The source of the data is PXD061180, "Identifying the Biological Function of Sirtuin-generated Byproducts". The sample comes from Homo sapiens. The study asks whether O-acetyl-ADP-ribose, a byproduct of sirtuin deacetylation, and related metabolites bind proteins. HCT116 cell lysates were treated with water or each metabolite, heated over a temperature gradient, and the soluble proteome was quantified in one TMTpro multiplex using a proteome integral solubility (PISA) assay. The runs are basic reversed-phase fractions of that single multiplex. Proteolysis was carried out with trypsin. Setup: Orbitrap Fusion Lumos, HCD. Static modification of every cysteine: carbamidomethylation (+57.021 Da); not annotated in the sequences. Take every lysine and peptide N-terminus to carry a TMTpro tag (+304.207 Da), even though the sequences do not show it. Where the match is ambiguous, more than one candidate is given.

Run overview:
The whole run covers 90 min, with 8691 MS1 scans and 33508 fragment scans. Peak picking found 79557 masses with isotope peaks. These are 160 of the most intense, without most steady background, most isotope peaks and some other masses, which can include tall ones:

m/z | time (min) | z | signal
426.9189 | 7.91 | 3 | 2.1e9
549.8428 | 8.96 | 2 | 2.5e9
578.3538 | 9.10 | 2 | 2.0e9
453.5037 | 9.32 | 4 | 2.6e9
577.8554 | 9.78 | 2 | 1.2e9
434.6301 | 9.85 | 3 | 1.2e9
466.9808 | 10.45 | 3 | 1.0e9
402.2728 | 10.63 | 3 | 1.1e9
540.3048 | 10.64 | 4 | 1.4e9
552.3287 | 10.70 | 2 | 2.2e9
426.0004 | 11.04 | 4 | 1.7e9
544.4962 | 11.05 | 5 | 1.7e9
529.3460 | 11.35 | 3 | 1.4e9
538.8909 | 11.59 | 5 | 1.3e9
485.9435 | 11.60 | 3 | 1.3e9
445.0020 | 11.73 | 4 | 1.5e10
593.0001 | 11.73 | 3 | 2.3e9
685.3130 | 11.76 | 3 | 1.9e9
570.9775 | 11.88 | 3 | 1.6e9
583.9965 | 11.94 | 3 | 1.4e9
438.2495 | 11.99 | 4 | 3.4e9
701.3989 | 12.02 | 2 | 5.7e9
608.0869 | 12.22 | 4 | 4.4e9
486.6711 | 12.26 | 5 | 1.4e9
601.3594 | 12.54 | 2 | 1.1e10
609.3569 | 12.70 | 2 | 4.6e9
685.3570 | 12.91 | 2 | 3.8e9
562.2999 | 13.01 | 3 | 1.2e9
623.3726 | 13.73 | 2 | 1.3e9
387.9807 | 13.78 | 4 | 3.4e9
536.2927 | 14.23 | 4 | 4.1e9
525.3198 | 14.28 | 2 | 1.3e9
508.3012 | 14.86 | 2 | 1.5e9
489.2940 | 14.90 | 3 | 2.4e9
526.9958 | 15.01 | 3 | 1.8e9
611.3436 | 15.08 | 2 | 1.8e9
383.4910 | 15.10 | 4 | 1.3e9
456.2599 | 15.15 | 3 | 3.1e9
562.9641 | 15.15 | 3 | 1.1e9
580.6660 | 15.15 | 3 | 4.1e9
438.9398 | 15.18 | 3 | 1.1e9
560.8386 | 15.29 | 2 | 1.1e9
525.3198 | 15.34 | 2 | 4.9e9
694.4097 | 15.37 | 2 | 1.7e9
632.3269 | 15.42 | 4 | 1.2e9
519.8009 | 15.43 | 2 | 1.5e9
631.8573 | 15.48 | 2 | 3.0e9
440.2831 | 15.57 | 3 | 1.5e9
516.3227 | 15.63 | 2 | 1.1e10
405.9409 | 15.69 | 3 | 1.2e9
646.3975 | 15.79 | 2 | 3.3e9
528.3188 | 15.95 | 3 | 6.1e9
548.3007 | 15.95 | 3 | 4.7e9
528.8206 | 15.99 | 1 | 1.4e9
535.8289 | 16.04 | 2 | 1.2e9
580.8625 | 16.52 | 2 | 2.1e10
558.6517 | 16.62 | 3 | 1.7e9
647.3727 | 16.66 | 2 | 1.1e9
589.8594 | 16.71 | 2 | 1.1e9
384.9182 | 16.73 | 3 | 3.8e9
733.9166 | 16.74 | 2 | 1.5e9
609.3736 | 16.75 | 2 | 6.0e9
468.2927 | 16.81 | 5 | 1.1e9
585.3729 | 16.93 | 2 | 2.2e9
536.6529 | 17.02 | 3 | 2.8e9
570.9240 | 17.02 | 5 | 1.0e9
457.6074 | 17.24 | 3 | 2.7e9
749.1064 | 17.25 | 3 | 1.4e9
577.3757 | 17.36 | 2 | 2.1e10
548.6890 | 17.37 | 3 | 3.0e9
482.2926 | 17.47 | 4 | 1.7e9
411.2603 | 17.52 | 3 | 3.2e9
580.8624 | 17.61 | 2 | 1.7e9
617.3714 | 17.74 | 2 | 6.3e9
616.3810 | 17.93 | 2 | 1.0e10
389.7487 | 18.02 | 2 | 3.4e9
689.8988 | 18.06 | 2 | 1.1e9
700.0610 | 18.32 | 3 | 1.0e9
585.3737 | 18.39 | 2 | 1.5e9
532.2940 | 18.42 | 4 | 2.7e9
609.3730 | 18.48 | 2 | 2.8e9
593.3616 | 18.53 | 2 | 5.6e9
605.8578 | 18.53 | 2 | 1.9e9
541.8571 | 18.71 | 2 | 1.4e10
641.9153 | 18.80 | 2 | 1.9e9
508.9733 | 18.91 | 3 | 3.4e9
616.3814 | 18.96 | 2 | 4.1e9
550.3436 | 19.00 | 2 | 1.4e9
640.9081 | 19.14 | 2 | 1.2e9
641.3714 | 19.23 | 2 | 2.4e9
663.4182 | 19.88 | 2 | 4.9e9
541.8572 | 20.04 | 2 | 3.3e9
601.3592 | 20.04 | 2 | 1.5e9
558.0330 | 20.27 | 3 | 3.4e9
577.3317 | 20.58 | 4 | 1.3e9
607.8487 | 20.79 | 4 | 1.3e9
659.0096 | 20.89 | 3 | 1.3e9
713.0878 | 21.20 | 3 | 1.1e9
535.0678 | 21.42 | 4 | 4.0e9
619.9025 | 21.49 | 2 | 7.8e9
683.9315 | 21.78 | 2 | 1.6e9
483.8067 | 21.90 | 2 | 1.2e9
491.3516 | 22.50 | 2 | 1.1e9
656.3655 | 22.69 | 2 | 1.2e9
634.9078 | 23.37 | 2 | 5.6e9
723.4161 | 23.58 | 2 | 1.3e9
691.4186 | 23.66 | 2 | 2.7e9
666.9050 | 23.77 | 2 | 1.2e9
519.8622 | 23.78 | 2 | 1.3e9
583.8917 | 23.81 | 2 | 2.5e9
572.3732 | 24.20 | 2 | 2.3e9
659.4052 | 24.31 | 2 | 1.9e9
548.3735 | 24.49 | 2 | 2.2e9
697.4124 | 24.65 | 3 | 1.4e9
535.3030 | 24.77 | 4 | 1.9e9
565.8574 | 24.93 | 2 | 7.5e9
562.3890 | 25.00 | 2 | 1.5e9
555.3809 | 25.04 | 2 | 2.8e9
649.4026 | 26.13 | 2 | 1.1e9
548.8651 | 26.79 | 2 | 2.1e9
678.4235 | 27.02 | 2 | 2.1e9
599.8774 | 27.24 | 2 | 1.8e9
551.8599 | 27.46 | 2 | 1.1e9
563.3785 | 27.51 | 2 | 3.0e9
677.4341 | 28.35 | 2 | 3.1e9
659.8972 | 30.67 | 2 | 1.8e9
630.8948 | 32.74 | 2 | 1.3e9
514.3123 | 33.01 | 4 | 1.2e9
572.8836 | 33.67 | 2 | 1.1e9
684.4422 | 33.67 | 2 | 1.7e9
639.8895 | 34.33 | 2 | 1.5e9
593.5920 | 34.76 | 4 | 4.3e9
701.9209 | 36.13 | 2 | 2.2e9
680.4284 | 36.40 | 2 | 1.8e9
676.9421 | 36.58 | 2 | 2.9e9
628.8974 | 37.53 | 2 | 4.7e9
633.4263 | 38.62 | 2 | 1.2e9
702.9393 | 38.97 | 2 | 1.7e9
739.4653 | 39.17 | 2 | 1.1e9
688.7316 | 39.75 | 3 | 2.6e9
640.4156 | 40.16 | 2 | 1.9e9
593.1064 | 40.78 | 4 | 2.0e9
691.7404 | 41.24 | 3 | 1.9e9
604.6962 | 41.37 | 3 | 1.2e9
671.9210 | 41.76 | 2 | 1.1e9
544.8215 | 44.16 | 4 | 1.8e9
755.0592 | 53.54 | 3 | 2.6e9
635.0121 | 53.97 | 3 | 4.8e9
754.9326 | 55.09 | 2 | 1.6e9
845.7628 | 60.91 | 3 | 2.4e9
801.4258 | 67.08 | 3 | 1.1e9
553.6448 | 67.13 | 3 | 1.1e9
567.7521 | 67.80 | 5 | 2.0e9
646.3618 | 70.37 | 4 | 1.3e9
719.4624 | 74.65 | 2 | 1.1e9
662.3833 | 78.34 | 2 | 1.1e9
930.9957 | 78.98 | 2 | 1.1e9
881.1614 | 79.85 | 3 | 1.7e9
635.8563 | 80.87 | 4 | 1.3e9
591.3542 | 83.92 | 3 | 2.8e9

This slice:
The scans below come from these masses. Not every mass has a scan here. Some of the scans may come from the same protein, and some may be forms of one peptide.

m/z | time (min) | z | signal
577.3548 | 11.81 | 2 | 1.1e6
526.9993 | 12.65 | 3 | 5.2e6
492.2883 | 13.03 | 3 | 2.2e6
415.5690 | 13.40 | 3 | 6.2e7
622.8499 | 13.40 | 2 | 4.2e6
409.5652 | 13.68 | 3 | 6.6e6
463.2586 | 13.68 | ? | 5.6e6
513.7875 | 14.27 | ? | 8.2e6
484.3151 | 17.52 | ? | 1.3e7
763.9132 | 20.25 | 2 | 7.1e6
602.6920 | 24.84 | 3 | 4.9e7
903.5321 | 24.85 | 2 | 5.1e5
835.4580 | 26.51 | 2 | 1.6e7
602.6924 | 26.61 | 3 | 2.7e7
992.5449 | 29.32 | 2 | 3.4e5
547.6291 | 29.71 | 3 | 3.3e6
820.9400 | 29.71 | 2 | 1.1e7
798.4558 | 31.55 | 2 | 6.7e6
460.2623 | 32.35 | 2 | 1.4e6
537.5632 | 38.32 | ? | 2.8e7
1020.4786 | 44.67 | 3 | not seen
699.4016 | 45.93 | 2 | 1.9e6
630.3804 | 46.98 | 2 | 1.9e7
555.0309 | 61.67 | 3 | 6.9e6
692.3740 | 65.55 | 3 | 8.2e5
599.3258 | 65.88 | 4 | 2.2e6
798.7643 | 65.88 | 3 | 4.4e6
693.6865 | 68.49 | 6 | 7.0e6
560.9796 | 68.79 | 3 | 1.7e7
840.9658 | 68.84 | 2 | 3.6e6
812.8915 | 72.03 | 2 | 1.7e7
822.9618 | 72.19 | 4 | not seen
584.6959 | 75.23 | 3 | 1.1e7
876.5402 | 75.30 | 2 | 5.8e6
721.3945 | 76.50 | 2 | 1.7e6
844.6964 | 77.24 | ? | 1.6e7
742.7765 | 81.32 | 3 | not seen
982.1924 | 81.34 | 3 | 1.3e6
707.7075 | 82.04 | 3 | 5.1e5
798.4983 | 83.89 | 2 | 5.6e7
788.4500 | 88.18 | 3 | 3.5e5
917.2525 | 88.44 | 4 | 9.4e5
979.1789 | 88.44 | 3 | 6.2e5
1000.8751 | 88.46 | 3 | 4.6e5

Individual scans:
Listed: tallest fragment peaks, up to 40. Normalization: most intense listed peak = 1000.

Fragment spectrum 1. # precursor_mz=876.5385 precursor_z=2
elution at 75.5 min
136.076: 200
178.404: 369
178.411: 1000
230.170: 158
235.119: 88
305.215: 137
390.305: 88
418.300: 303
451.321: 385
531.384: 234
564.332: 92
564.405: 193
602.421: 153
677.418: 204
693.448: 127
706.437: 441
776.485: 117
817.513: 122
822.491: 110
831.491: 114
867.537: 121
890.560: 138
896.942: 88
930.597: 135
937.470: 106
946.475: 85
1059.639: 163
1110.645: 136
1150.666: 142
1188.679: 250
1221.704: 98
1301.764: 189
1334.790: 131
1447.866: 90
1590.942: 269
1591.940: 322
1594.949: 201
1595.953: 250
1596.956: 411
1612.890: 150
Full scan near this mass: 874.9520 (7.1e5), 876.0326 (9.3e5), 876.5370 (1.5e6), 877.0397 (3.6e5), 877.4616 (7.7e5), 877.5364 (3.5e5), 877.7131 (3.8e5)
Candidates:
1) LLASQLEEIK (confidence 0.99)
Source protein: Leucine zipper protein 1 (LUZP1, Q86V48)
Ion assignments: cleaved tag at 305.22, a1 at 390.31, b1 at 418.30, y1 at 451.32, b2 at 531.38, y2 at 564.41, b3 at 602.42, y3 at 693.45, b5 at 817.51, y4 at 822.49, precursor-H2O^2+ at 867.54, b6 at 930.60, b7 at 1059.64, y7 at 1150.67, b8 at 1188.68, y8 at 1221.70, b9 at 1301.76, y9 at 1334.79

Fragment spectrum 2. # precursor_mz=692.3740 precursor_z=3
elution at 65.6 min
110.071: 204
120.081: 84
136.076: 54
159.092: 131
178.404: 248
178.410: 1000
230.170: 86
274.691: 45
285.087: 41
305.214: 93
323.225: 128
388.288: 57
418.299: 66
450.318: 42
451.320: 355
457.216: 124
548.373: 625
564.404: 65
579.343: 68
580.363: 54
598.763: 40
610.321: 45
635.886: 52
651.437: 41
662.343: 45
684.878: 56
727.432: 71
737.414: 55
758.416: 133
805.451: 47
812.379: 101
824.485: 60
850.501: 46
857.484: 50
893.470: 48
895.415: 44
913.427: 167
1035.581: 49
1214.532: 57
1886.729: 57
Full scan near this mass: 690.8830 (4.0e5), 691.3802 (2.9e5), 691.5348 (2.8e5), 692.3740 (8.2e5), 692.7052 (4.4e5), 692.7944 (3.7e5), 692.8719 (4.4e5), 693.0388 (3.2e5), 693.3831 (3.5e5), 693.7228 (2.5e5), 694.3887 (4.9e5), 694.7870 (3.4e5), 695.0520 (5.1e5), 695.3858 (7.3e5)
Candidates:
1) ASM(ox)SDTWDLSLPK (confidence 0.98)
Source protein: Centrosomal protein of 192 kDa (CEP192, Q8TEP8)
Ion assignments: W immonium at 159.09, y2^2+ at 274.69, cleaved tag at 305.21, y1 at 451.32, y2 at 548.37, b3 at 610.32, b5 at 812.38, b6-H2O at 895.42, b6 at 913.43, b8 at 1214.53

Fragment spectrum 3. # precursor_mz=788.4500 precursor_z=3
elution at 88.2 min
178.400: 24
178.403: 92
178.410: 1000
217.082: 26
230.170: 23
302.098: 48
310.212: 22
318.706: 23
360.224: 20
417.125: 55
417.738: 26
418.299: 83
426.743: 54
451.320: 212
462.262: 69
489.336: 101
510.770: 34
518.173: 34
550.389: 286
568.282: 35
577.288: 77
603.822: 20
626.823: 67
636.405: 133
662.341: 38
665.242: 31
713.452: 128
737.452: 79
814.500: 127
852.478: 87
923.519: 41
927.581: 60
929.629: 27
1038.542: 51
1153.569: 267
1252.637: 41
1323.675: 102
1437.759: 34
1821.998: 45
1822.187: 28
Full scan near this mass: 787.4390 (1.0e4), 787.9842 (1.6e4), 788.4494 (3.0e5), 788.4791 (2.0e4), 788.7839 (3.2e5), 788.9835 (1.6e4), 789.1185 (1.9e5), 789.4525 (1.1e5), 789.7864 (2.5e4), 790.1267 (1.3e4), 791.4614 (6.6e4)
Candidates:
1) IAFTDADDVAILTYVK (confidence 0.99)
Source protein: Telomeric repeat-binding factor 2-interacting protein 1 (TERF2IP, Q9NYB0)
Ion assignments: internal TD at 217.08, internal DAD at 302.10, internal DADD at 417.13, b1 at 418.30, y1 at 451.32, b2 at 489.34, y2 at 550.39, b3 at 636.41, y3 at 713.45, b4 at 737.45, y4 at 814.50, b5 at 852.48, b6 at 923.52, y5 at 927.58, b7 at 1038.54, b8 at 1153.57, b9 at 1252.64, b10 at 1323.68

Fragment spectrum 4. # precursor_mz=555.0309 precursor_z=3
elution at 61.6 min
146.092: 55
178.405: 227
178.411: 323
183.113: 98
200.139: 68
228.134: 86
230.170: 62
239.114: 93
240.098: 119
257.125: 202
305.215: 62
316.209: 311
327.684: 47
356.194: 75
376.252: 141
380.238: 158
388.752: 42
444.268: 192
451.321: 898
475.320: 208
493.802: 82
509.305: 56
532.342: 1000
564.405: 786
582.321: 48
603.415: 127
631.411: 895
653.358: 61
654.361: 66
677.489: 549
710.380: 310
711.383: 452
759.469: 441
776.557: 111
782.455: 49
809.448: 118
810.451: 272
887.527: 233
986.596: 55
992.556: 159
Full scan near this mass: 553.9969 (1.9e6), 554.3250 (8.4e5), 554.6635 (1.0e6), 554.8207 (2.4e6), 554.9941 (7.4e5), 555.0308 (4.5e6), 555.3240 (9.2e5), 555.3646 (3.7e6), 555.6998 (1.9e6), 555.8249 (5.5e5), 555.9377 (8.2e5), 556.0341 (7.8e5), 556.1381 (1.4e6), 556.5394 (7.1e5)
Candidates:
1) AVGVQQVLLK (confidence 0.99)
Source protein: Importin-7 (IPO7, O95373)
Ion assignments: internal VQ-CO at 200.14, internal VQ at 228.13, internal QQ at 257.13, cleaved tag at 305.22, internal VQQ at 356.19, b1 at 376.25, y1 at 451.32, b2 at 475.32, b3 at 532.34, y2 at 564.41, a4 at 603.42, b4 at 631.41, y3 at 677.49, b5 at 759.47, y4 at 776.56, b6 at 887.53, b7 at 986.60

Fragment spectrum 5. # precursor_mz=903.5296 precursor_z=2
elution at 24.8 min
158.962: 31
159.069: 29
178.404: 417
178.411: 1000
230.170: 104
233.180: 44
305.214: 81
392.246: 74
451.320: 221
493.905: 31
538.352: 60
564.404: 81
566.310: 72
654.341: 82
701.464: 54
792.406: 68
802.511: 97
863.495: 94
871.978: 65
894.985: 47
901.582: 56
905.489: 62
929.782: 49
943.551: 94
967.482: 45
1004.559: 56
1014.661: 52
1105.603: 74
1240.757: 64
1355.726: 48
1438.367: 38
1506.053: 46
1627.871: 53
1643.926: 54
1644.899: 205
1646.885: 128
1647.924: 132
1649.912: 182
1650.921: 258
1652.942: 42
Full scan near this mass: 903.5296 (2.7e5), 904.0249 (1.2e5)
Candidates:
1) SSSPELVTHLK (confidence 0.90)
Source protein: Rho GTPase-activating protein 1 (ARHGAP1, Q07960)
Ion assignments: cleaved tag at 305.21, b1 at 392.25, y1 at 451.32, y2 at 564.40, b3 at 566.31, y3 at 701.46, b5 at 792.41, y4 at 802.51, y5 at 901.58, b6 at 905.49, b7 at 1004.56, y6 at 1014.66, b8 at 1105.60, y8 at 1240.76

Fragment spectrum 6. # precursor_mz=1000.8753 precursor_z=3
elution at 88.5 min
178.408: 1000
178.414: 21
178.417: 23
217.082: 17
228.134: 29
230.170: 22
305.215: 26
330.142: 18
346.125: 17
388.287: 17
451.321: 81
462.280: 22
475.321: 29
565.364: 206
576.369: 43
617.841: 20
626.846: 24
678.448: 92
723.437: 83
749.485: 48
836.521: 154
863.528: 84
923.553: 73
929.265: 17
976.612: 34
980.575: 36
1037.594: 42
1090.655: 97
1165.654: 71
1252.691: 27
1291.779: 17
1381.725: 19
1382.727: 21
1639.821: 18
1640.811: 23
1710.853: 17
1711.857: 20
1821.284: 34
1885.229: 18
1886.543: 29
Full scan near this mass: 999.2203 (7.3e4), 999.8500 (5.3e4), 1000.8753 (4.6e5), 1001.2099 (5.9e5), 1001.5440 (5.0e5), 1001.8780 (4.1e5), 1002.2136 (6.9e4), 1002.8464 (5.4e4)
Candidates:
1) GITFLSGGQSEEEASINLNAINK (confidence 0.99)
Source protein: Fructose-bisphosphate aldolase A (ALDOA, P04075)
Ion assignments: internal SE at 217.08, internal IN at 228.13, cleaved tag at 305.22, internal SGGQ at 330.14, internal SEE at 346.13, y1 at 451.32, b2 at 475.32, y2 at 565.36, b3 at 576.37, y3 at 678.45, b4 at 723.44, y4 at 749.49, b5 at 836.52, y5 at 863.53, b6 at 923.55, y6 at 976.61, b7 at 980.58, b8 at 1037.59, y7 at 1090.66, b9 at 1165.65, b10 at 1252.69, b11 at 1381.73, b11 iso1 at 1382.73, b13 at 1639.82, b13 iso1 at 1640.81, b14 at 1710.85, b14 iso1 at 1711.86

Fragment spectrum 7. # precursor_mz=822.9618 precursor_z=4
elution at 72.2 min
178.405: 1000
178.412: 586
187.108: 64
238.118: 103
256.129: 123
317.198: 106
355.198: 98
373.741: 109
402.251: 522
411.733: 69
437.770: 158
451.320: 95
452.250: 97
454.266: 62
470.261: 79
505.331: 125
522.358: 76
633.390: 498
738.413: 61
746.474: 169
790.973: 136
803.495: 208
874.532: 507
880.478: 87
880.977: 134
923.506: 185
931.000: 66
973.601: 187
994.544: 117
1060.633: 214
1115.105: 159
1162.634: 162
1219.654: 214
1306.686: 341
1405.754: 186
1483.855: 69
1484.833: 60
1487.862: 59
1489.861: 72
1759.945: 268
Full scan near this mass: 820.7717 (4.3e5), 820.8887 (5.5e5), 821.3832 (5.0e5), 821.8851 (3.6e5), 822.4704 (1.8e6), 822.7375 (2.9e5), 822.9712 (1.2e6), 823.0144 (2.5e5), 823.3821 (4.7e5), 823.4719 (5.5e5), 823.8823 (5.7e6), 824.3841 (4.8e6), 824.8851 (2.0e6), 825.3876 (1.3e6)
Candidates:
1) SLQLGAVSPGTLTPTGVVSGPAATPTAQHLR (confidence 0.99)
Source protein: Transcriptional coactivator YAP1 (YAP1, P46937)
Ion assignments: internal VS at 187.11, internal PGT-H2O at 238.12, internal PGT at 256.13, internal AVSP at 355.20, y7^2+ at 411.73, internal PTGVV at 454.27, internal PGTLT at 470.26, b2 at 505.33, b3 at 633.39, b4 at 746.47, b5 at 803.50, b6 at 874.53, y18^2+ at 880.48, y18^2+ iso1 at 880.98, y8 at 923.51, y19^2+ at 931.00, b7 at 973.60, y9 at 994.54, b8 at 1060.63, y23^2+ at 1115.11, y11 at 1162.63, y12 at 1219.65, y13 at 1306.69, y14 at 1405.75, y18 at 1759.95

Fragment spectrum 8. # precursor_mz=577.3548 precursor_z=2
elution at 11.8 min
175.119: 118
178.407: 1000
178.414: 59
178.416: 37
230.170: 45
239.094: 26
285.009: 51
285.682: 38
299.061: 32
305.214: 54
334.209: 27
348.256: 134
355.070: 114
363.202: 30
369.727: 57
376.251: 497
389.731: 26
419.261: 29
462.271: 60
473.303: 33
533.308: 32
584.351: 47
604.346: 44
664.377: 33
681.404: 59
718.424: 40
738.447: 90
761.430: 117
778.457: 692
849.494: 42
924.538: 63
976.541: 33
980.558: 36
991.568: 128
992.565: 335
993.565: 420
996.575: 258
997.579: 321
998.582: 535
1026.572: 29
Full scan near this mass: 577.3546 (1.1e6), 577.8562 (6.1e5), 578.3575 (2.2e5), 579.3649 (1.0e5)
Candidates:
1) APPPAVAAR (confidence 0.99)
Source protein: Sterile alpha motif domain-containing protein 1 (SAMD1, Q6SPF0)
Ion assignments: y1 at 175.12, cleaved tag at 305.21, a1 at 348.26, internal PPPA at 363.20, b1 at 376.25, y8^2+ at 389.73, internal PPPAV at 462.27, b2 at 473.30, internal PPPAVA at 533.31, y6 at 584.35, y7-NH3 at 664.38, y7 at 681.40, b5 at 738.45, y8-NH3 at 761.43, y8 at 778.46

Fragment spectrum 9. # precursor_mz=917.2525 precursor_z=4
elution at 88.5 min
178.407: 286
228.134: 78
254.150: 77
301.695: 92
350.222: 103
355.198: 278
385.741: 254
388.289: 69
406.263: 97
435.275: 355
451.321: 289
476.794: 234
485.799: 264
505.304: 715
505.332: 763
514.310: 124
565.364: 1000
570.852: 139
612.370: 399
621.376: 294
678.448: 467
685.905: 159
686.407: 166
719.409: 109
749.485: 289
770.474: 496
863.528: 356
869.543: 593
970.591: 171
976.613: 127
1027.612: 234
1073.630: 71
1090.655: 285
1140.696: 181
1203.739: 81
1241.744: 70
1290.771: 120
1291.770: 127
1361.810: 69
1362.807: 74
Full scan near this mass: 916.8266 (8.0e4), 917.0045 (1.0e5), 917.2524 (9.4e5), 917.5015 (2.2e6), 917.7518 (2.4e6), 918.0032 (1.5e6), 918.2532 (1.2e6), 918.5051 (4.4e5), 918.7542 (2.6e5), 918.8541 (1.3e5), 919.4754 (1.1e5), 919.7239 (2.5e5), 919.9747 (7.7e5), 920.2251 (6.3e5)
Compared with scan 6, this peptide measures about 665.38 Da heavier. The two peak together, so the shorter may have broken off the longer in the ion source. Shared peaks include that scan's y1, y2, y3, y4, y5, y6 and y7. Moved by the same mass: that scan's b2 to 1140.70 (b9 here), b3 to 1241.74 (b10 here).
Candidates:
1) TVPPAVTGITFLSGGQSEEEASINLNAINK (confidence 0.99)
Source protein: Fructose-bisphosphate aldolase A (ALDOA, P04075)
Ion assignments: internal IN at 228.13, b1 at 406.26, y1 at 451.32, b2 at 505.33, y2 at 565.36, y3 at 678.45, y4 at 749.49, b5 at 770.47, y5 at 863.53, b6 at 869.54, b7 at 970.59, y6 at 976.61, b8 at 1027.61, y7-NH3 at 1073.63, y7 at 1090.66, b9 at 1140.70, y8 at 1203.74, b10 at 1241.74, y9 at 1290.77, y9 iso1 at 1291.77, y10 at 1361.81, y10 iso1 at 1362.81

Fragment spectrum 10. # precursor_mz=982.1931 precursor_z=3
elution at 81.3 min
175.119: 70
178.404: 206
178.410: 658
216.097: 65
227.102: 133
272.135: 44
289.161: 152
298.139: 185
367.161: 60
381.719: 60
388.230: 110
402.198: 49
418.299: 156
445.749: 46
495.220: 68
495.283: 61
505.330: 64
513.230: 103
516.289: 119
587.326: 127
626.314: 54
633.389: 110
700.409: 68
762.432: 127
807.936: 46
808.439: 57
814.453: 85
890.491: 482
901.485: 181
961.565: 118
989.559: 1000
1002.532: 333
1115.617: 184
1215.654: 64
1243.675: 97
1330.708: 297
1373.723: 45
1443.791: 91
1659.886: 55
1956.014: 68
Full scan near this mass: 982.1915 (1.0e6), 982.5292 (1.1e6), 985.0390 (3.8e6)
Candidates:
1) ISQEQVPEASQLSQLTSNLAQVNR (confidence 0.99)
Source protein: Zinc finger and BTB domain-containing protein 2 (ZBTB2, Q8N680)
Ion assignments: y1 at 175.12, internal SQ at 216.10, internal PE at 227.10, y2-NH3 at 272.14, y2 at 289.16, internal PEA at 298.14, y3 at 388.23, b1 at 418.30, b2 at 505.33, internal PEASQ at 513.23, y4 at 516.29, y5 at 587.33, internal PEASQL at 626.31, b3 at 633.39, y6 at 700.41, b4 at 762.43, y7 at 814.45, b5 at 890.49, y8 at 901.49, a6 at 961.57, b6 at 989.56, y9 at 1002.53, y10 at 1115.62, b8 at 1215.65, y11 at 1243.68, y12 at 1330.71, b10 at 1373.72, y13 at 1443.79, y18 at 1956.01

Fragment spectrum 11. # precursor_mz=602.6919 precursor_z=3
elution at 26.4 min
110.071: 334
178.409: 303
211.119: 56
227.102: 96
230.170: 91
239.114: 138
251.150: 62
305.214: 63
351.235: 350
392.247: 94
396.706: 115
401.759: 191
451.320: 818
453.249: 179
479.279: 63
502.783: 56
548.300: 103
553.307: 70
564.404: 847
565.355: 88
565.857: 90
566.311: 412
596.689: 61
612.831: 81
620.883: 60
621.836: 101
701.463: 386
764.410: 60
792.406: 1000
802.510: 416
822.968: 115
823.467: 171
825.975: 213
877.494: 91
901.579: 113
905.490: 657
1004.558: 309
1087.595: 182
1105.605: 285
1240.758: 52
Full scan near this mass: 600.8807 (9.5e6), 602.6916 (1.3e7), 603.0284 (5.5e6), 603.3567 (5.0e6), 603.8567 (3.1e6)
Same neutral mass as scan 5, at another charge, but 2 min later. Recurring here: that scan's b7, b8, y1, y2, y3, y4, y5 and y8.
Candidates:
1) SSSPELVTHLK (confidence 0.99)
Source protein: Rho GTPase-activating protein 1 (ARHGAP1, Q07960)
Ion assignments: H immonium at 110.07, internal TH-CO at 211.12, internal PE at 227.10, internal TH at 239.11, internal HL at 251.15, cleaved tag at 305.21, y3^2+ at 351.24, b1 at 392.25, y4^2+ at 401.76, y1 at 451.32, b2 at 479.28, b3-H2O at 548.30, y2 at 564.40, b3 at 566.31, precursor-H2O^3+ at 596.69, b9-H2O^2+ at 612.83, y8^2+ at 620.88, b9^2+ at 621.84, y3 at 701.46, a5 at 764.41, b5 at 792.41, y4 at 802.51, a6 at 877.49, y5 at 901.58, b6 at 905.49, b7 at 1004.56, b8-H2O at 1087.60, b8 at 1105.61, y8 at 1240.76

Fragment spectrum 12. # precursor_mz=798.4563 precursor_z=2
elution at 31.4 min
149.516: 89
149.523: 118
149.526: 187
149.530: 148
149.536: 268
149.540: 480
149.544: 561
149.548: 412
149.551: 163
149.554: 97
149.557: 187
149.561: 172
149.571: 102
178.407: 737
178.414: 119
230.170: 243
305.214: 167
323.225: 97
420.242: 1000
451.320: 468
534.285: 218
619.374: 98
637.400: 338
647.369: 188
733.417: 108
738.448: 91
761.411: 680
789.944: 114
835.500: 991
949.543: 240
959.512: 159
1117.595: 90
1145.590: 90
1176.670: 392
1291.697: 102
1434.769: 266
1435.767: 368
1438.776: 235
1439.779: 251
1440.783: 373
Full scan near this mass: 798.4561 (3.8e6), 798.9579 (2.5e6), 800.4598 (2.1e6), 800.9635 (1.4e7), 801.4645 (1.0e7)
Candidates:
1) N(deam)NLNPTWK (confidence 0.99)
Source protein: Copine-1 (CPNE1, Q99829)
Ion assignments: cleaved tag at 305.21, b1 at 420.24, y1 at 451.32, b2 at 534.29, a3 at 619.37, y2 at 637.40, b3 at 647.37, a4 at 733.42, y3 at 738.45, b4 at 761.41, precursor-NH3^2+ at 789.94, y4 at 835.50, y5 at 949.54, b6 at 959.51, a7 at 1117.60, b7 at 1145.59, y7 at 1176.67

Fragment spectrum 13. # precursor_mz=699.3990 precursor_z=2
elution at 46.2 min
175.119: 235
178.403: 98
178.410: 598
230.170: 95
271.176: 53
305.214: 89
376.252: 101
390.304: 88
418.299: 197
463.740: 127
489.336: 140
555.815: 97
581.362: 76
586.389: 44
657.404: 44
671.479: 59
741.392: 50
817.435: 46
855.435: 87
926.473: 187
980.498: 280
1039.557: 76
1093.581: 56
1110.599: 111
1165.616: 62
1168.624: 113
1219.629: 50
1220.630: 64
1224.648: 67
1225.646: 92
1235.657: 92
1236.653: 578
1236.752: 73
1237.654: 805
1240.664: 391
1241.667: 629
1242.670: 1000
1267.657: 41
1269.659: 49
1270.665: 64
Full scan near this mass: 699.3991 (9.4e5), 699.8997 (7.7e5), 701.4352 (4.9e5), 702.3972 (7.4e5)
Candidates:
1) IYCNALALR (confidence 0.99)
Source protein: DIS3-like exonuclease 2 (DIS3L2, Q8IYB7)
Ion assignments: y1 at 175.12, y2-NH3 at 271.18, cleaved tag at 305.21, a1 at 390.30, b1 at 418.30, b2 at 581.36, y6 at 657.40, b3 at 741.39, y7 at 817.44, b4 at 855.44, b5 at 926.47, y8 at 980.50, b6 at 1039.56, b7 at 1110.60

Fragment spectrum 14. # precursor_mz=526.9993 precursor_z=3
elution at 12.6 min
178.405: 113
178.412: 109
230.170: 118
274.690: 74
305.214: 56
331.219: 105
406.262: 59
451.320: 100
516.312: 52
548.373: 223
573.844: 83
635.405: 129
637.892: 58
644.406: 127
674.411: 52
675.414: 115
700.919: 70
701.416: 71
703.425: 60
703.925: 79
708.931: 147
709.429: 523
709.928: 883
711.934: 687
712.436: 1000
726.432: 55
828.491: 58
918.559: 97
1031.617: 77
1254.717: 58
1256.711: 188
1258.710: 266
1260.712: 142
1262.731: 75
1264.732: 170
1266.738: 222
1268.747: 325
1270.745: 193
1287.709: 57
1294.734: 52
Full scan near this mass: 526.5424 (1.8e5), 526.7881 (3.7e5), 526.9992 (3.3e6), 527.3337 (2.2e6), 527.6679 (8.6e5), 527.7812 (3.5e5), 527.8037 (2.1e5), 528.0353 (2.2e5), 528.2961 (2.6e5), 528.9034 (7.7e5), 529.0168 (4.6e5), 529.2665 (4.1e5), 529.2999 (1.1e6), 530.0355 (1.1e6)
Candidates:
1) TVRPSVSPK (confidence 0.99)
Source protein: Fidgetin-like protein 1 (FIGNL1, Q6PIW4)
Ion assignments: y2^2+ at 274.69, cleaved tag at 305.21, b3^2+ at 331.22, b1 at 406.26, y1 at 451.32, b7^2+ at 516.31, y2 at 548.37, y3 at 635.41, b3-NH3 at 644.41, b5-NH3 at 828.49, y6 at 918.56, b7 at 1031.62

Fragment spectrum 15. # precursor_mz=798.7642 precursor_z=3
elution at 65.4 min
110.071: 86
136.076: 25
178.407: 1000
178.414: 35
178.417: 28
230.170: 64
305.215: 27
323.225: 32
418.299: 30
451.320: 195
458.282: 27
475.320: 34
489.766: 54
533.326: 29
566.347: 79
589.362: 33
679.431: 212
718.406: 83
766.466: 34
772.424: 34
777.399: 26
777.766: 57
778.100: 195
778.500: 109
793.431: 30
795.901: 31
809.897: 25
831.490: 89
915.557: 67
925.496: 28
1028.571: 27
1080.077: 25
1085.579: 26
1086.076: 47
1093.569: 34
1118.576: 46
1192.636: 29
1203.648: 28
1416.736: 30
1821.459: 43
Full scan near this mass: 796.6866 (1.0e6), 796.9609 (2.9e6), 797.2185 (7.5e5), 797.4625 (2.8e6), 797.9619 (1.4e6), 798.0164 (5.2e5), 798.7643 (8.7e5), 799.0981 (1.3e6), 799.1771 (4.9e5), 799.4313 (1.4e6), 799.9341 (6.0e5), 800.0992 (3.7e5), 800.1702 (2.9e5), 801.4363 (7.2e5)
Candidates:
1) GLNELM(ox)NVCQHVLDK (confidence 0.98)
Source protein: DNA-directed RNA polymerases I and III subunit RPAC2 (POLR1D, P0DPB6)
Ion assignments: H immonium at 110.07, cleaved tag at 305.22, y1 at 451.32, y5^2+ at 458.28, b2 at 475.32, y2 at 566.35, b3 at 589.36, y3 at 679.43, b4 at 718.41, y4 at 778.50, b5 at 831.49, y5 at 915.56, b7-CH4SO at 1028.57, y7 at 1203.65

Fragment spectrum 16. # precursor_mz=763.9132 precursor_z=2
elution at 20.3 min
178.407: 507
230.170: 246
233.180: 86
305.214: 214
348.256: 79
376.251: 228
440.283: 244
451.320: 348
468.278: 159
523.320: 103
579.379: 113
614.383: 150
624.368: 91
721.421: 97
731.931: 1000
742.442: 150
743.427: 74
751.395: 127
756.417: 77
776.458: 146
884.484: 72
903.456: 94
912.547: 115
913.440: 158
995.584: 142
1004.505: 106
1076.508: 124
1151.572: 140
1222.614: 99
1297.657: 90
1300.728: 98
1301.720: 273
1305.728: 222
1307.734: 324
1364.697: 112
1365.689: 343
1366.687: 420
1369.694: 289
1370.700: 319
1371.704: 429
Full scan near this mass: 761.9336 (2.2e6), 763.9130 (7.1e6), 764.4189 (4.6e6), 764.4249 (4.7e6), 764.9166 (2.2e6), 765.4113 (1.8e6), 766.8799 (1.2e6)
Candidates:
1) AFTCEYK (confidence 0.99)
Source protein: DNA ligase 1 (LIG1, P18858)
Ion assignments: cleaved tag at 305.21, a1 at 348.26, b1 at 376.25, y1 at 451.32, b2 at 523.32, y2 at 614.38, b3 at 624.37, y3 at 743.43, y4 at 903.46, b5 at 913.44, y5 at 1004.51, b6 at 1076.51, y6 at 1151.57

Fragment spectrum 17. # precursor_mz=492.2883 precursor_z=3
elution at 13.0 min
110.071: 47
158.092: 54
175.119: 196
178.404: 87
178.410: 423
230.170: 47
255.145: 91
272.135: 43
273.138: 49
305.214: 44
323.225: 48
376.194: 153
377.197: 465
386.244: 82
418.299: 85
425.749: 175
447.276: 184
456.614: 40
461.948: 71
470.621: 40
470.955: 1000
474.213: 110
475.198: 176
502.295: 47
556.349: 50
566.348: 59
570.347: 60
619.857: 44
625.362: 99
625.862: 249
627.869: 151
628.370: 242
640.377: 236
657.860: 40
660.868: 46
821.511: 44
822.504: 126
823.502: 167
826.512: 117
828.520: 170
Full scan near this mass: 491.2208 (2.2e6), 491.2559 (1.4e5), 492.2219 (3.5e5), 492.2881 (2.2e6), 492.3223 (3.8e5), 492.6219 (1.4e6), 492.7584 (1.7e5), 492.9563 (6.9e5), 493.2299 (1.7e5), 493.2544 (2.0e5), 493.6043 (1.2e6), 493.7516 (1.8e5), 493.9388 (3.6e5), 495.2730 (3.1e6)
Candidates:
1) M(ox)NLRPLGTPR (confidence 0.60)
Source protein: DIS3-like exonuclease 2 (DIS3L2, Q8IYB7), if the peptide is right
Ion assignments: y1-NH3 at 158.09, y1 at 175.12, y2-NH3 at 255.15, cleaved tag at 305.21, precursor-CH4SO^3+ at 470.96, b2-CH4SO at 502.30, y6 at 640.38

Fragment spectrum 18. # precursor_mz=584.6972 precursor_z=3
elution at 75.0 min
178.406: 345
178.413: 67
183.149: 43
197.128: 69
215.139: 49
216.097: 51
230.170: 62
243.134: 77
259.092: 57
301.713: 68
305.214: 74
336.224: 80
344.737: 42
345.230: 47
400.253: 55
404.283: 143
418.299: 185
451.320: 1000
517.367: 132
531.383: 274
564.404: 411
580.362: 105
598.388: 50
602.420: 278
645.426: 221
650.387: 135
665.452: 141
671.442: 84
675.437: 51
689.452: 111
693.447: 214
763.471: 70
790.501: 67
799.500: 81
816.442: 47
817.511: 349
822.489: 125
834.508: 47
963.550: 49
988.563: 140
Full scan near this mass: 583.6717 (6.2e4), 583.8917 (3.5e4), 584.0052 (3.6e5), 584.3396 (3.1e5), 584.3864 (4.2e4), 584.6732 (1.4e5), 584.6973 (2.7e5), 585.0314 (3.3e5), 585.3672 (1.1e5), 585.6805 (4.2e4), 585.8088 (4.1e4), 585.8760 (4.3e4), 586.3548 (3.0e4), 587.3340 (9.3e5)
The same neutral mass as scan 1, in a different charge state. Recurring here: that scan's b1, b2, b3, b5, y1, y2, y3 and y4.
Candidates:
1) LLASQLEEIK (confidence 0.99)
Source protein: Leucine zipper protein 1 (LUZP1, Q86V48)
Ion assignments: internal LE-CO at 215.14, internal SQ at 216.10, internal LE at 243.13, internal EE at 259.09, cleaved tag at 305.21, b1 at 418.30, y1 at 451.32, b2 at 531.38, y2 at 564.40, b3 at 602.42, b4-H2O at 671.44, y3-H2O at 675.44, b4 at 689.45, y3 at 693.45, b5-H2O at 799.50, b5 at 817.51, y4 at 822.49

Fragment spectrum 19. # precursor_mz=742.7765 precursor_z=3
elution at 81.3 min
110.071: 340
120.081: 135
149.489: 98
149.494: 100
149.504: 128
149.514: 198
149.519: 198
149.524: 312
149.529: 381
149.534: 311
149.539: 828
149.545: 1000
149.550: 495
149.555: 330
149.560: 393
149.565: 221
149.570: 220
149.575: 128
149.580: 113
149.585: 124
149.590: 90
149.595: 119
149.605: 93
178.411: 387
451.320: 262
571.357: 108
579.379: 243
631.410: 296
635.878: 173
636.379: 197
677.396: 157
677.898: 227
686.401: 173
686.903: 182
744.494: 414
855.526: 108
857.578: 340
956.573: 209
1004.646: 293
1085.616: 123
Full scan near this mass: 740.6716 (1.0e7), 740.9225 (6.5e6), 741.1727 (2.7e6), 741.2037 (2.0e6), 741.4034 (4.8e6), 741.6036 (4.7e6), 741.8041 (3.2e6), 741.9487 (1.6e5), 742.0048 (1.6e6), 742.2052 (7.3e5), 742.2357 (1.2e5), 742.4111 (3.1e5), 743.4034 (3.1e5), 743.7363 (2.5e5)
Candidates:
1) IGGVILFHETLYQK (confidence 0.99)
Source protein: Fructose-bisphosphate aldolase A (ALDOA, P04075) (or a close relative)
Ion assignments: H immonium at 110.07, F immonium at 120.08, y1 at 451.32, b8^2+ at 571.36, y2 at 579.38, b4 at 631.41, b9^2+ at 635.88, b9^2+ iso1 at 636.38, b10-H2O^2+ at 677.40, b10-H2O^2+ iso1 at 677.90, b10^2+ at 686.40, b10^2+ iso1 at 686.90, b5 at 744.49, y4 at 855.53, b6 at 857.58, y5 at 956.57, b7 at 1004.65, y6 at 1085.62

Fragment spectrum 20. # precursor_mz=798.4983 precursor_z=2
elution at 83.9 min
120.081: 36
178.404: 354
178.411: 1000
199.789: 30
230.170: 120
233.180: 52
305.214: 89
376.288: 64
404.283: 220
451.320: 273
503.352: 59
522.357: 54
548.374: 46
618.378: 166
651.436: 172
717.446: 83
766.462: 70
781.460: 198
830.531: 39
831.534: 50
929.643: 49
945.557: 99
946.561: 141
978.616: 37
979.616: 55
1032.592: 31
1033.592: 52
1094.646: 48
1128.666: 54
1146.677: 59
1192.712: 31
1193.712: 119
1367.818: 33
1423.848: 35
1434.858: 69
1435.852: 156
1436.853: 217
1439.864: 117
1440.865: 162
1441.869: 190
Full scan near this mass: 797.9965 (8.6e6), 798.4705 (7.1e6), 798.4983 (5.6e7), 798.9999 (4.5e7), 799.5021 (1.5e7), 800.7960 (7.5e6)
Candidates:
1) VVDVLDSIK (confidence 0.99)
Source protein: Carbonic anhydrase 2 (CA2, P00918)
Ion assignments: cleaved tag at 305.21, a1 at 376.29, b1 at 404.28, y1 at 451.32, b2 at 503.35, b3 at 618.38, y3 at 651.44, b4 at 717.45, y4 at 766.46, b5 at 830.53, b6 at 945.56, y6 at 978.62, b7 at 1032.59, y8 at 1192.71

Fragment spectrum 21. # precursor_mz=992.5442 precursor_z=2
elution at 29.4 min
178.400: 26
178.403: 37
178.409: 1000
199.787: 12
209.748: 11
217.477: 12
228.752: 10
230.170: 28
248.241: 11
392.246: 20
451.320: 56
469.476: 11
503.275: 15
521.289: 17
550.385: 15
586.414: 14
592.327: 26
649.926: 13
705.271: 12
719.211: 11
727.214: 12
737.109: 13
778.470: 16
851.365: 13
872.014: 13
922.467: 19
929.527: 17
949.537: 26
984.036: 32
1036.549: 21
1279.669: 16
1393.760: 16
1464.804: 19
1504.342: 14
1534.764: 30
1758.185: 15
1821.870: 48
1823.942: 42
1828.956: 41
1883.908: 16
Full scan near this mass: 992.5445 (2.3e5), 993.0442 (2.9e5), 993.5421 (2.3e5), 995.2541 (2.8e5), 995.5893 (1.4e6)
Candidates:
1) SEALGCLGGGNNVK (confidence 0.90)
Source protein: Centrosomal protein of 192 kDa (CEP192, Q8TEP8)
Ion assignments: b1 at 392.25, y1 at 451.32, b2-H2O at 503.28, b2 at 521.29, y2 at 550.39, b3 at 592.33, y4 at 778.47, b6 at 922.47, y7 at 949.54, precursor-NH3^2+ at 984.04, y10 at 1279.67

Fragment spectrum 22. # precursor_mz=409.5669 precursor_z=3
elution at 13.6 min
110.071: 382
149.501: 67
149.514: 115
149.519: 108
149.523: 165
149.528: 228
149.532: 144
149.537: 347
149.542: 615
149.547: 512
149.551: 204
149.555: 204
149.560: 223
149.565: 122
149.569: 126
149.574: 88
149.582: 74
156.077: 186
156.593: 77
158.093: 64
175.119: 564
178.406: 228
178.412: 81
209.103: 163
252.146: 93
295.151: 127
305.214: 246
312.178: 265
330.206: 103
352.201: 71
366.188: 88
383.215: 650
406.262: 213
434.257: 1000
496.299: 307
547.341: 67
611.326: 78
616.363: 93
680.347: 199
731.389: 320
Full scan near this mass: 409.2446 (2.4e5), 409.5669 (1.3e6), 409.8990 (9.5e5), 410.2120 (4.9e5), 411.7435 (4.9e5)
Candidates:
1) ELS(-h2o)DIAHR (confidence 0.80)
2) ELSD(-h2o)IAHR (confidence 0.10)
The peaks do not settle the modification site.
Source protein: Fructose-bisphosphate aldolase A (ALDOA, P04075)
Ion assignments (first sequence): H immonium at 110.07, y2^2+ at 156.59, y1-NH3 at 158.09, y1 at 175.12, internal AH at 209.10, y2-NH3 at 295.15, cleaved tag at 305.21, y2 at 312.18, y3-NH3 at 366.19, y3 at 383.22, a1 at 406.26, b1 at 434.26, y4 at 496.30, b2 at 547.34, y5 at 611.33, b3 at 616.36, y6 at 680.35, b4 at 731.39

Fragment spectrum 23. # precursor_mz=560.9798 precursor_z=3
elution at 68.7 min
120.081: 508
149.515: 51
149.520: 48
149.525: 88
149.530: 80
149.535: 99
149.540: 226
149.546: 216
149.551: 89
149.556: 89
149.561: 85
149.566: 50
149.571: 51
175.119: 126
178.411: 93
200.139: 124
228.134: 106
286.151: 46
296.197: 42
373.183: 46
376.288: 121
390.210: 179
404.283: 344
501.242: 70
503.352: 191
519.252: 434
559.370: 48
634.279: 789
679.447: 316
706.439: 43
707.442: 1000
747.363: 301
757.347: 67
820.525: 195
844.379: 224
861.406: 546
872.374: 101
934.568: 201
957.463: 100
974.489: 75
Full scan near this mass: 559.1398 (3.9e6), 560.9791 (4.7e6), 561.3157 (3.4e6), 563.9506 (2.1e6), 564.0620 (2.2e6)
Candidates:
1) VVGFLNIDESQR (confidence 0.99)
Source protein: Rho GTPase-activating protein 1 (ARHGAP1, Q07960)
Ion assignments: F immonium at 120.08, y1 at 175.12, internal LN-CO at 200.14, internal LN at 228.13, y2-NH3 at 286.15, y3-NH3 at 373.18, a1 at 376.29, y3 at 390.21, b1 at 404.28, y4-H2O at 501.24, b2 at 503.35, y4 at 519.25, y5 at 634.28, a4 at 679.45, b4 at 707.44, y6 at 747.36, b5 at 820.53, y7-NH3 at 844.38, y7 at 861.41, b6 at 934.57, y8-NH3 at 957.46, y8 at 974.49

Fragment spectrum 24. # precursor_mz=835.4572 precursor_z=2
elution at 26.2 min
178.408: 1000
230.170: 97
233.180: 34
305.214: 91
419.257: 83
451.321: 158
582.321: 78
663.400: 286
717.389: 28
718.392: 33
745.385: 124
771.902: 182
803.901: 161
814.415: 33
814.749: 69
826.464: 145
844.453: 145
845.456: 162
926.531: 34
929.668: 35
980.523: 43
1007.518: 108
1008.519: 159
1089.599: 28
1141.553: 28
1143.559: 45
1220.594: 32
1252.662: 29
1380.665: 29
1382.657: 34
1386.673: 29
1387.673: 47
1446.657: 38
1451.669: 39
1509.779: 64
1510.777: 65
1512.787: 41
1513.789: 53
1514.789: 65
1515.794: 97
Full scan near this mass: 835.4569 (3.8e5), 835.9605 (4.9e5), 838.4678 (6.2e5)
Candidates:
1) NYYVYPDK (confidence 0.99)
Source protein: Histone acetyltransferase type B catalytic subunit (HAT1, O14929)
Ion assignments: cleaved tag at 305.21, b1 at 419.26, y1 at 451.32, b2 at 582.32, y3 at 663.40, a3 at 717.39, b3 at 745.39, y4 at 826.46, b4 at 844.45, b5 at 1007.52

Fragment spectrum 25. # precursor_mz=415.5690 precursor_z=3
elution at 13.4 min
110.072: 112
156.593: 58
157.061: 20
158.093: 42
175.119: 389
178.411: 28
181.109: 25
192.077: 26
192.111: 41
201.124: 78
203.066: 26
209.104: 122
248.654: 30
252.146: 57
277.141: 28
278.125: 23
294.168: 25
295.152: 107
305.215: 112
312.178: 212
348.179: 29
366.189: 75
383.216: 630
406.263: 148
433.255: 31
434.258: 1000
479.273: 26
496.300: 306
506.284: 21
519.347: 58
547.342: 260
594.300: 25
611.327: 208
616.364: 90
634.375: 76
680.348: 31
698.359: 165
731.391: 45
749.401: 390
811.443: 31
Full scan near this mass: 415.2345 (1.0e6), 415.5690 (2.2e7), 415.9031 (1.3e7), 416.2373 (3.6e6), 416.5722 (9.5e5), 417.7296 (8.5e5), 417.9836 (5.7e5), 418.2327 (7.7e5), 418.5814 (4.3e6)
Candidates:
1) ELSDIAHR (confidence 0.99)
Source protein: Fructose-bisphosphate aldolase A (ALDOA, P04075)
Ion assignments: H immonium at 110.07, y2^2+ at 156.59, y1-NH3 at 158.09, y1 at 175.12, internal AH-CO at 181.11, y3^2+ at 192.11, internal LS at 201.12, internal SD at 203.07, internal AH at 209.10, y4^2+ at 248.65, y2-H2O at 294.17, y2-NH3 at 295.15, cleaved tag at 305.22, y2 at 312.18, y3-NH3 at 366.19, y3 at 383.22, a1 at 406.26, b1 at 434.26, y4-NH3 at 479.27, y4 at 496.30, a2 at 519.35, b2 at 547.34, y5-NH3 at 594.30, y5 at 611.33, b3-H2O at 616.36, b3 at 634.38, y6-H2O at 680.35, y6 at 698.36, b4-H2O at 731.39, b4 at 749.40, y7 at 811.44

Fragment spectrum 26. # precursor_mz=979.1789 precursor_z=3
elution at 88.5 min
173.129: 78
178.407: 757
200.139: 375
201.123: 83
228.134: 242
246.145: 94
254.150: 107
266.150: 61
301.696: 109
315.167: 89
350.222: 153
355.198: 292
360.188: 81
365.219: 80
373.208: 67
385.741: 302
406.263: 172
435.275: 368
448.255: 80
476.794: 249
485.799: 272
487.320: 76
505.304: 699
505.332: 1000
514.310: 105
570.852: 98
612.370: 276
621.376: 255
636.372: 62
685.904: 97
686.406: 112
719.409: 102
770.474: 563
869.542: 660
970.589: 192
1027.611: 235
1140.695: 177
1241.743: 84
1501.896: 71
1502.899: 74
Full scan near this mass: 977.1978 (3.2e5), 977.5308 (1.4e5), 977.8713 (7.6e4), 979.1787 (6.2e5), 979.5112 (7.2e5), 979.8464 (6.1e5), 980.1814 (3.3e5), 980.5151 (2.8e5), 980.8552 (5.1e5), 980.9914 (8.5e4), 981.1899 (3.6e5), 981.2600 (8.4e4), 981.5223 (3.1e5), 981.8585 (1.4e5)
Compared with scan 9, the neutral mass is about 730.47 Da lighter. The two peak together, so the shorter may have broken off the longer in the ion source. Shared peaks include scan 9's b1, b2, b5, b6, b7, b8, b9 and b10. Moved by the same mass: scan 9's y6 to 246.15 (y2 here), y7 to 360.19 (y3 here).
Candidates:
1) TVPPAVTGITFLSGGQSEEEASINLN (confidence 0.90)
Source protein: Fructose-bisphosphate aldolase A (ALDOA, P04075)
Ion assignments: y2-H2O at 228.13, y2 at 246.15, internal PPA at 266.15, internal SIN at 315.17, y3 at 360.19, internal VPPA at 365.22, internal TGIT at 373.21, b1 at 406.26, b2-H2O at 487.32, b2 at 505.33, b5 at 770.47, b6 at 869.54, b7 at 970.59, b8 at 1027.61, b9 at 1140.70, b10 at 1241.74, b12 at 1501.90, b12 iso1 at 1502.90

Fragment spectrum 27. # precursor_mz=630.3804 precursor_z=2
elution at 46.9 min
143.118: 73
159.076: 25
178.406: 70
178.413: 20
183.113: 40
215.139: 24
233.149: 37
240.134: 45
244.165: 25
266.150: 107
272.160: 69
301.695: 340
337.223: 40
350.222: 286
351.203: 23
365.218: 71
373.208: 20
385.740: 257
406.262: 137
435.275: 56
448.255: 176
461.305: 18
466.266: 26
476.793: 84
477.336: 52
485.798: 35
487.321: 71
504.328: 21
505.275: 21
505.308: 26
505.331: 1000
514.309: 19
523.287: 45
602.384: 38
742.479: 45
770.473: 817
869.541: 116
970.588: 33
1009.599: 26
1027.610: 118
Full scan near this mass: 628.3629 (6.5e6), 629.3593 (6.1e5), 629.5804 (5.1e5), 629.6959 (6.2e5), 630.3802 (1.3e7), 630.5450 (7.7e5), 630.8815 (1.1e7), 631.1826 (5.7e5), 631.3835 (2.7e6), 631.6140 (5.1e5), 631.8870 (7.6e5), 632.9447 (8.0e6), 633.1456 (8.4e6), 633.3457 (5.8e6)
Against scan 26, the neutral mass is about 1675.77 Da lighter. The peaks in common include scan 26's b1, b2, b5, b6, b7 and b8.
Candidates:
1) TVPPAVTGIT (confidence 0.99)
Source protein: Fructose-bisphosphate aldolase A (ALDOA, P04075)
Ion assignments: internal TG at 159.08, y2-H2O at 215.14, y2 at 233.15, internal PPA at 266.15, y3-H2O at 272.16, internal VPPA at 365.22, y4-H2O at 373.21, b1 at 406.26, internal PPAVT at 466.27, a2 at 477.34, b2-H2O at 487.32, b2 at 505.33, internal PPAVTG at 523.29, b3 at 602.38, a5 at 742.48, b5 at 770.47, b6 at 869.54, b7 at 970.59, b8-H2O at 1009.60, b8 at 1027.61

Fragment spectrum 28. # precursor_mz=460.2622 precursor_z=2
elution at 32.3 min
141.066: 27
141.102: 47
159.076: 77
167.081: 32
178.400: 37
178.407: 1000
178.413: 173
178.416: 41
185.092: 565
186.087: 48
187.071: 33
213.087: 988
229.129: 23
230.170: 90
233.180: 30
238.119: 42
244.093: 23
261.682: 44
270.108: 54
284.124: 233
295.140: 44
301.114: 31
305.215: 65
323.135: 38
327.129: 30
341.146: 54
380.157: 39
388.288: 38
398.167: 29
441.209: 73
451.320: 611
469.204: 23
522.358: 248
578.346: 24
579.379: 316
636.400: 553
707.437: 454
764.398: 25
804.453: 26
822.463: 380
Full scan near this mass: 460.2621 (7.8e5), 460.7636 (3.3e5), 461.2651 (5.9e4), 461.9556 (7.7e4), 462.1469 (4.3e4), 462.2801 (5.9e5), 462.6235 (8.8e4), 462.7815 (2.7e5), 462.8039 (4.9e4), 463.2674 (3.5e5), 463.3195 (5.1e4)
Candidates: no confident match

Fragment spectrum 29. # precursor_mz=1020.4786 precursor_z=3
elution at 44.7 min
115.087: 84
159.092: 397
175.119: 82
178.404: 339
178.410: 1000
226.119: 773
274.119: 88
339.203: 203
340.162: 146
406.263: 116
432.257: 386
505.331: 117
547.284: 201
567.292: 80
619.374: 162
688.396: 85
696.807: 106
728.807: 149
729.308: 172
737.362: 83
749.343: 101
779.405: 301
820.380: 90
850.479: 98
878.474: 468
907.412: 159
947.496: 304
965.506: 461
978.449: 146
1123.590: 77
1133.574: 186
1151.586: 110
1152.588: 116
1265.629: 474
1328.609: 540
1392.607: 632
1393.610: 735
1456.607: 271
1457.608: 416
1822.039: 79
Candidates:
1) TVNCVSWNPQIPSM(ox)M(ox)ASASDDGTVR (confidence 0.99)
Source protein: WD repeat-containing protein 26 (WDR26, Q9H7D7)
Ion assignments: W immonium at 159.09, y1 at 175.12, internal PQ at 226.12, internal SW at 274.12, internal PQI at 339.20, internal NPQ at 340.16, b1 at 406.26, y4 at 432.26, b2 at 505.33, y5 at 547.28, b3 at 619.37, y14-CH4SO^2+ at 696.81, y14^2+ at 728.81, y14^2+ iso1 at 729.31, y7 at 749.34, b4 at 779.41, y8 at 820.38, a5 at 850.48, b5 at 878.47, y9 at 907.41, b6-H2O at 947.50, b6 at 965.51, y10 at 978.45, a7 at 1123.59, b7-H2O at 1133.57, b7 at 1151.59, b7 iso1 at 1152.59, b8 at 1265.63, y14-CH4SO at 1392.61, y14-CH4SO iso1 at 1393.61, y14 at 1456.61, y14 iso1 at 1457.61

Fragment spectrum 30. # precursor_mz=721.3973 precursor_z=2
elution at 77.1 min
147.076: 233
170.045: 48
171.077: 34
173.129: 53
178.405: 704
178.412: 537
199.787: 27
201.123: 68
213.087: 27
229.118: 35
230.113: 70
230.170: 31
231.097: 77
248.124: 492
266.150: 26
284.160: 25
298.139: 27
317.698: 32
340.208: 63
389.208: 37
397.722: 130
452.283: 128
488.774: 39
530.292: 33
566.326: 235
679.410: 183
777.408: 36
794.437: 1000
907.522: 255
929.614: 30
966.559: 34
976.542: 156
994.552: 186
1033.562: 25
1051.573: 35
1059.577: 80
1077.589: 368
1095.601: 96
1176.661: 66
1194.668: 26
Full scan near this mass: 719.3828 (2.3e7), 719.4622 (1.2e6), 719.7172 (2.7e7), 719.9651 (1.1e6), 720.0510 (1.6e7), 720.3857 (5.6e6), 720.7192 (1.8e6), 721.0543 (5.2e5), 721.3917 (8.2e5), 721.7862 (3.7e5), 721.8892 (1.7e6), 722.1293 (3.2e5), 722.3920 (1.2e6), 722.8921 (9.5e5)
Candidates:
1) FNLDLSTVTQ (confidence 0.99)
Source protein: Telomeric repeat-binding factor 2-interacting protein 1 (TERF2IP, Q9NYB0)
Ion assignments: y1 at 147.08, internal LS-CO at 173.13, internal LS at 201.12, internal LD at 229.12, y2-H2O at 230.11, y2-NH3 at 231.10, y2 at 248.12, b1 at 452.28, b2 at 566.33, b3 at 679.41, b4-NH3 at 777.41, b4 at 794.44, b5 at 907.52, a6 at 966.56, b6-H2O at 976.54, b6 at 994.55, b7-H2O at 1077.59, b7 at 1095.60, b8-H2O at 1176.66, b8 at 1194.67

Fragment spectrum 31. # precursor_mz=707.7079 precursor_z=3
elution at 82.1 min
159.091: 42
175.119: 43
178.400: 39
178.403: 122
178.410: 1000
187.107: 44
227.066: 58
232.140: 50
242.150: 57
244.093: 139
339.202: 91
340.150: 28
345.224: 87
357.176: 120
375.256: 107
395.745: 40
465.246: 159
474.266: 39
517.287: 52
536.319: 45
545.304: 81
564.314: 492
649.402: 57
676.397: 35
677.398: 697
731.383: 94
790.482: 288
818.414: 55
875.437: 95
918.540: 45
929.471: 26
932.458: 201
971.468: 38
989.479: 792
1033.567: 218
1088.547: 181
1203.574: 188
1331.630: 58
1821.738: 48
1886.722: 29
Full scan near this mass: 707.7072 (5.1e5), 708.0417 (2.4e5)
Candidates:
1) CVLLQDVGGGSWAELGR (confidence 0.99)
Source protein: Copine-1 (CPNE1, Q99829)
Ion assignments: W immonium at 159.09, y1 at 175.12, y2 at 232.14, internal LQ at 242.15, internal QD at 244.09, y3 at 345.22, internal LQD at 357.18, b1 at 465.25, y4 at 474.27, a2 at 536.32, y5 at 545.30, b2 at 564.31, a3 at 649.40, b3 at 677.40, y6 at 731.38, b4 at 790.48, y7 at 818.41, y8 at 875.44, b5 at 918.54, y9 at 932.46, y10-H2O at 971.47, y10 at 989.48, b6 at 1033.57, y11 at 1088.55, y12 at 1203.57, y13 at 1331.63

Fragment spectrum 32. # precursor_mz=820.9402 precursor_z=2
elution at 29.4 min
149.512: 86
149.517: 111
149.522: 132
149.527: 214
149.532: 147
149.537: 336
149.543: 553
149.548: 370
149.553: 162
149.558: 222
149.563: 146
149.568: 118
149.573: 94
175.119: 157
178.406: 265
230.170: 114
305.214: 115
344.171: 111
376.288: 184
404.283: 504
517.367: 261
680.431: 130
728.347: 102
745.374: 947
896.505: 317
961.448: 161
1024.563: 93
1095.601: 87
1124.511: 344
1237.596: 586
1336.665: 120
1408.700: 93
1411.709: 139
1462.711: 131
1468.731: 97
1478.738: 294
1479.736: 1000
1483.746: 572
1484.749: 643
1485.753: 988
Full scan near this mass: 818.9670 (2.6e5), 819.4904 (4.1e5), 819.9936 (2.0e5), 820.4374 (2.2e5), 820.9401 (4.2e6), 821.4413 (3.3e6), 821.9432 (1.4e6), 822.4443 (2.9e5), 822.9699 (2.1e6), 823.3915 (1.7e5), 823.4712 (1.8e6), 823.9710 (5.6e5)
Candidates:
1) VIYTDQAGQWR (confidence 0.99)
Source protein: MYG1 exonuclease (MYG1, Q9HB07)
Ion assignments: y1 at 175.12, cleaved tag at 305.21, y2-NH3 at 344.17, a1 at 376.29, b1 at 404.28, b2 at 517.37, b3 at 680.43, y6-NH3 at 728.35, y6 at 745.37, b5 at 896.51, y8 at 961.45, b6 at 1024.56, b7 at 1095.60, y9 at 1124.51, y10 at 1237.60

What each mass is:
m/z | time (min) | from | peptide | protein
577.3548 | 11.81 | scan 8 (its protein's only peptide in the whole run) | APPPAVAAR | SAMD1 (rests on one peptide)
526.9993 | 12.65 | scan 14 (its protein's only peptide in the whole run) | TVRPSVSPK | FIGNL1 (rests on one peptide)
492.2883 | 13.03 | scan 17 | M(ox)NLRPLGTPR (uncertain) | DIS3L2, if the peptide is right
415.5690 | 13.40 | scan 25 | ELSDIAHR | ALDOA
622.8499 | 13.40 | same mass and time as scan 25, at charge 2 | ELSDIAHR | ALDOA
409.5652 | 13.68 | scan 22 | ELS(-h2o)DIAHR (site uncertain) | ALDOA
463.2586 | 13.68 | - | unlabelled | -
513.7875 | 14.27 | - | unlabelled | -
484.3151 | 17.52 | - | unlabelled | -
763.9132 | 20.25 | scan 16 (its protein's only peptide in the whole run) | AFTCEYK | LIG1 (rests on one peptide)
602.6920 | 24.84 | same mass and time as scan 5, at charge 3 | SSSPELVTHLK | ARHGAP1
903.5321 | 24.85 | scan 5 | SSSPELVTHLK | ARHGAP1
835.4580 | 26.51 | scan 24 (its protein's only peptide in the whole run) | NYYVYPDK | HAT1 (rests on one peptide)
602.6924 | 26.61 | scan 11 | SSSPELVTHLK | ARHGAP1
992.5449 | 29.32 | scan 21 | SEALGCLGGGNNVK | CEP192
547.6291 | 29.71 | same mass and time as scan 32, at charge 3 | VIYTDQAGQWR | MYG1
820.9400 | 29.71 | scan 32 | VIYTDQAGQWR | MYG1
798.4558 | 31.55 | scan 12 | N(deam)NLNPTWK | CPNE1
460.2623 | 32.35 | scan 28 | unlabelled | -
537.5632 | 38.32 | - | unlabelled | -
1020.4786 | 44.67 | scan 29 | TVNCVSWNPQIPSM(ox)M(ox)ASASDDGTVR | WDR26
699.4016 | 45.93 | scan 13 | IYCNALALR | DIS3L2
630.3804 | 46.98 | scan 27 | TVPPAVTGIT | ALDOA
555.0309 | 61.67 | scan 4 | AVGVQQVLLK | IPO7
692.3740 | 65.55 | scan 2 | ASM(ox)SDTWDLSLPK | CEP192
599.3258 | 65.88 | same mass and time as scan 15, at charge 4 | GLNELM(ox)NVCQHVLDK | POLR1D
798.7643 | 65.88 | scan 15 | GLNELM(ox)NVCQHVLDK | POLR1D
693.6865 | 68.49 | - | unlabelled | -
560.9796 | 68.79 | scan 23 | VVGFLNIDESQR | ARHGAP1
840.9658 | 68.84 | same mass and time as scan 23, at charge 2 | VVGFLNIDESQR | ARHGAP1
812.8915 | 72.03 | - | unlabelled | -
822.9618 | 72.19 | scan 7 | SLQLGAVSPGTLTPTGVVSGPAATPTAQHLR | YAP1
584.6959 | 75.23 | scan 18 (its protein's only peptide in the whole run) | LLASQLEEIK | LUZP1 (rests on one peptide)
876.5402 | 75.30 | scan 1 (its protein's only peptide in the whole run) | LLASQLEEIK | LUZP1 (rests on one peptide)
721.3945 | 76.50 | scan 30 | FNLDLSTVTQ | TERF2IP
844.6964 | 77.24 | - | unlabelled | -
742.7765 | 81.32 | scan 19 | IGGVILFHETLYQK | ALDOA (or a close relative)
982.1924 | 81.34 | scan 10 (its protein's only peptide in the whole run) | ISQEQVPEASQLSQLTSNLAQVNR | ZBTB2 (rests on one peptide)
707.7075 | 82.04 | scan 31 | CVLLQDVGGGSWAELGR | CPNE1
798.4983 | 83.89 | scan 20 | VVDVLDSIK | CA2
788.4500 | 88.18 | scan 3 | IAFTDADDVAILTYVK | TERF2IP
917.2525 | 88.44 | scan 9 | TVPPAVTGITFLSGGQSEEEASINLNAINK | ALDOA
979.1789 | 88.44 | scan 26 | TVPPAVTGITFLSGGQSEEEASINLN | ALDOA
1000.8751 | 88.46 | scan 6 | GITFLSGGQSEEEASINLNAINK | ALDOA

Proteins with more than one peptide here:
- Scans 2 and 21: 2 peptides of Centrosomal protein of 192 kDa (CEP192, Q8TEP8). These scans cover residues 589-602 and 803-815 of its 2537 residues.
- Scans 3 and 30: 2 peptides of Telomeric repeat-binding factor 2-interacting protein 1 (TERF2IP, Q9NYB0). These scans cover residues 134-149 and 325-334 of its 399 residues.
- Scans 5, 11 and 23: 2 peptides of Rho GTPase-activating protein 1 (ARHGAP1, Q07960). These scans cover residues 49-59 and 338-349 of its 439 residues.
- Scans 6, 9, 19, 22, 25, 26 and 27: 6 peptides of Fructose-bisphosphate aldolase A (ALDOA, P04075). These scans cover residues 15-22, 74-87 and 260-289 of its 364 residues. 1 of the peptides could also come from a close relative.
- Scans 12 and 31: 2 peptides of Copine-1 (CPNE1, Q99829). These scans cover residues 30-46 and 183-190 of its 537 residues.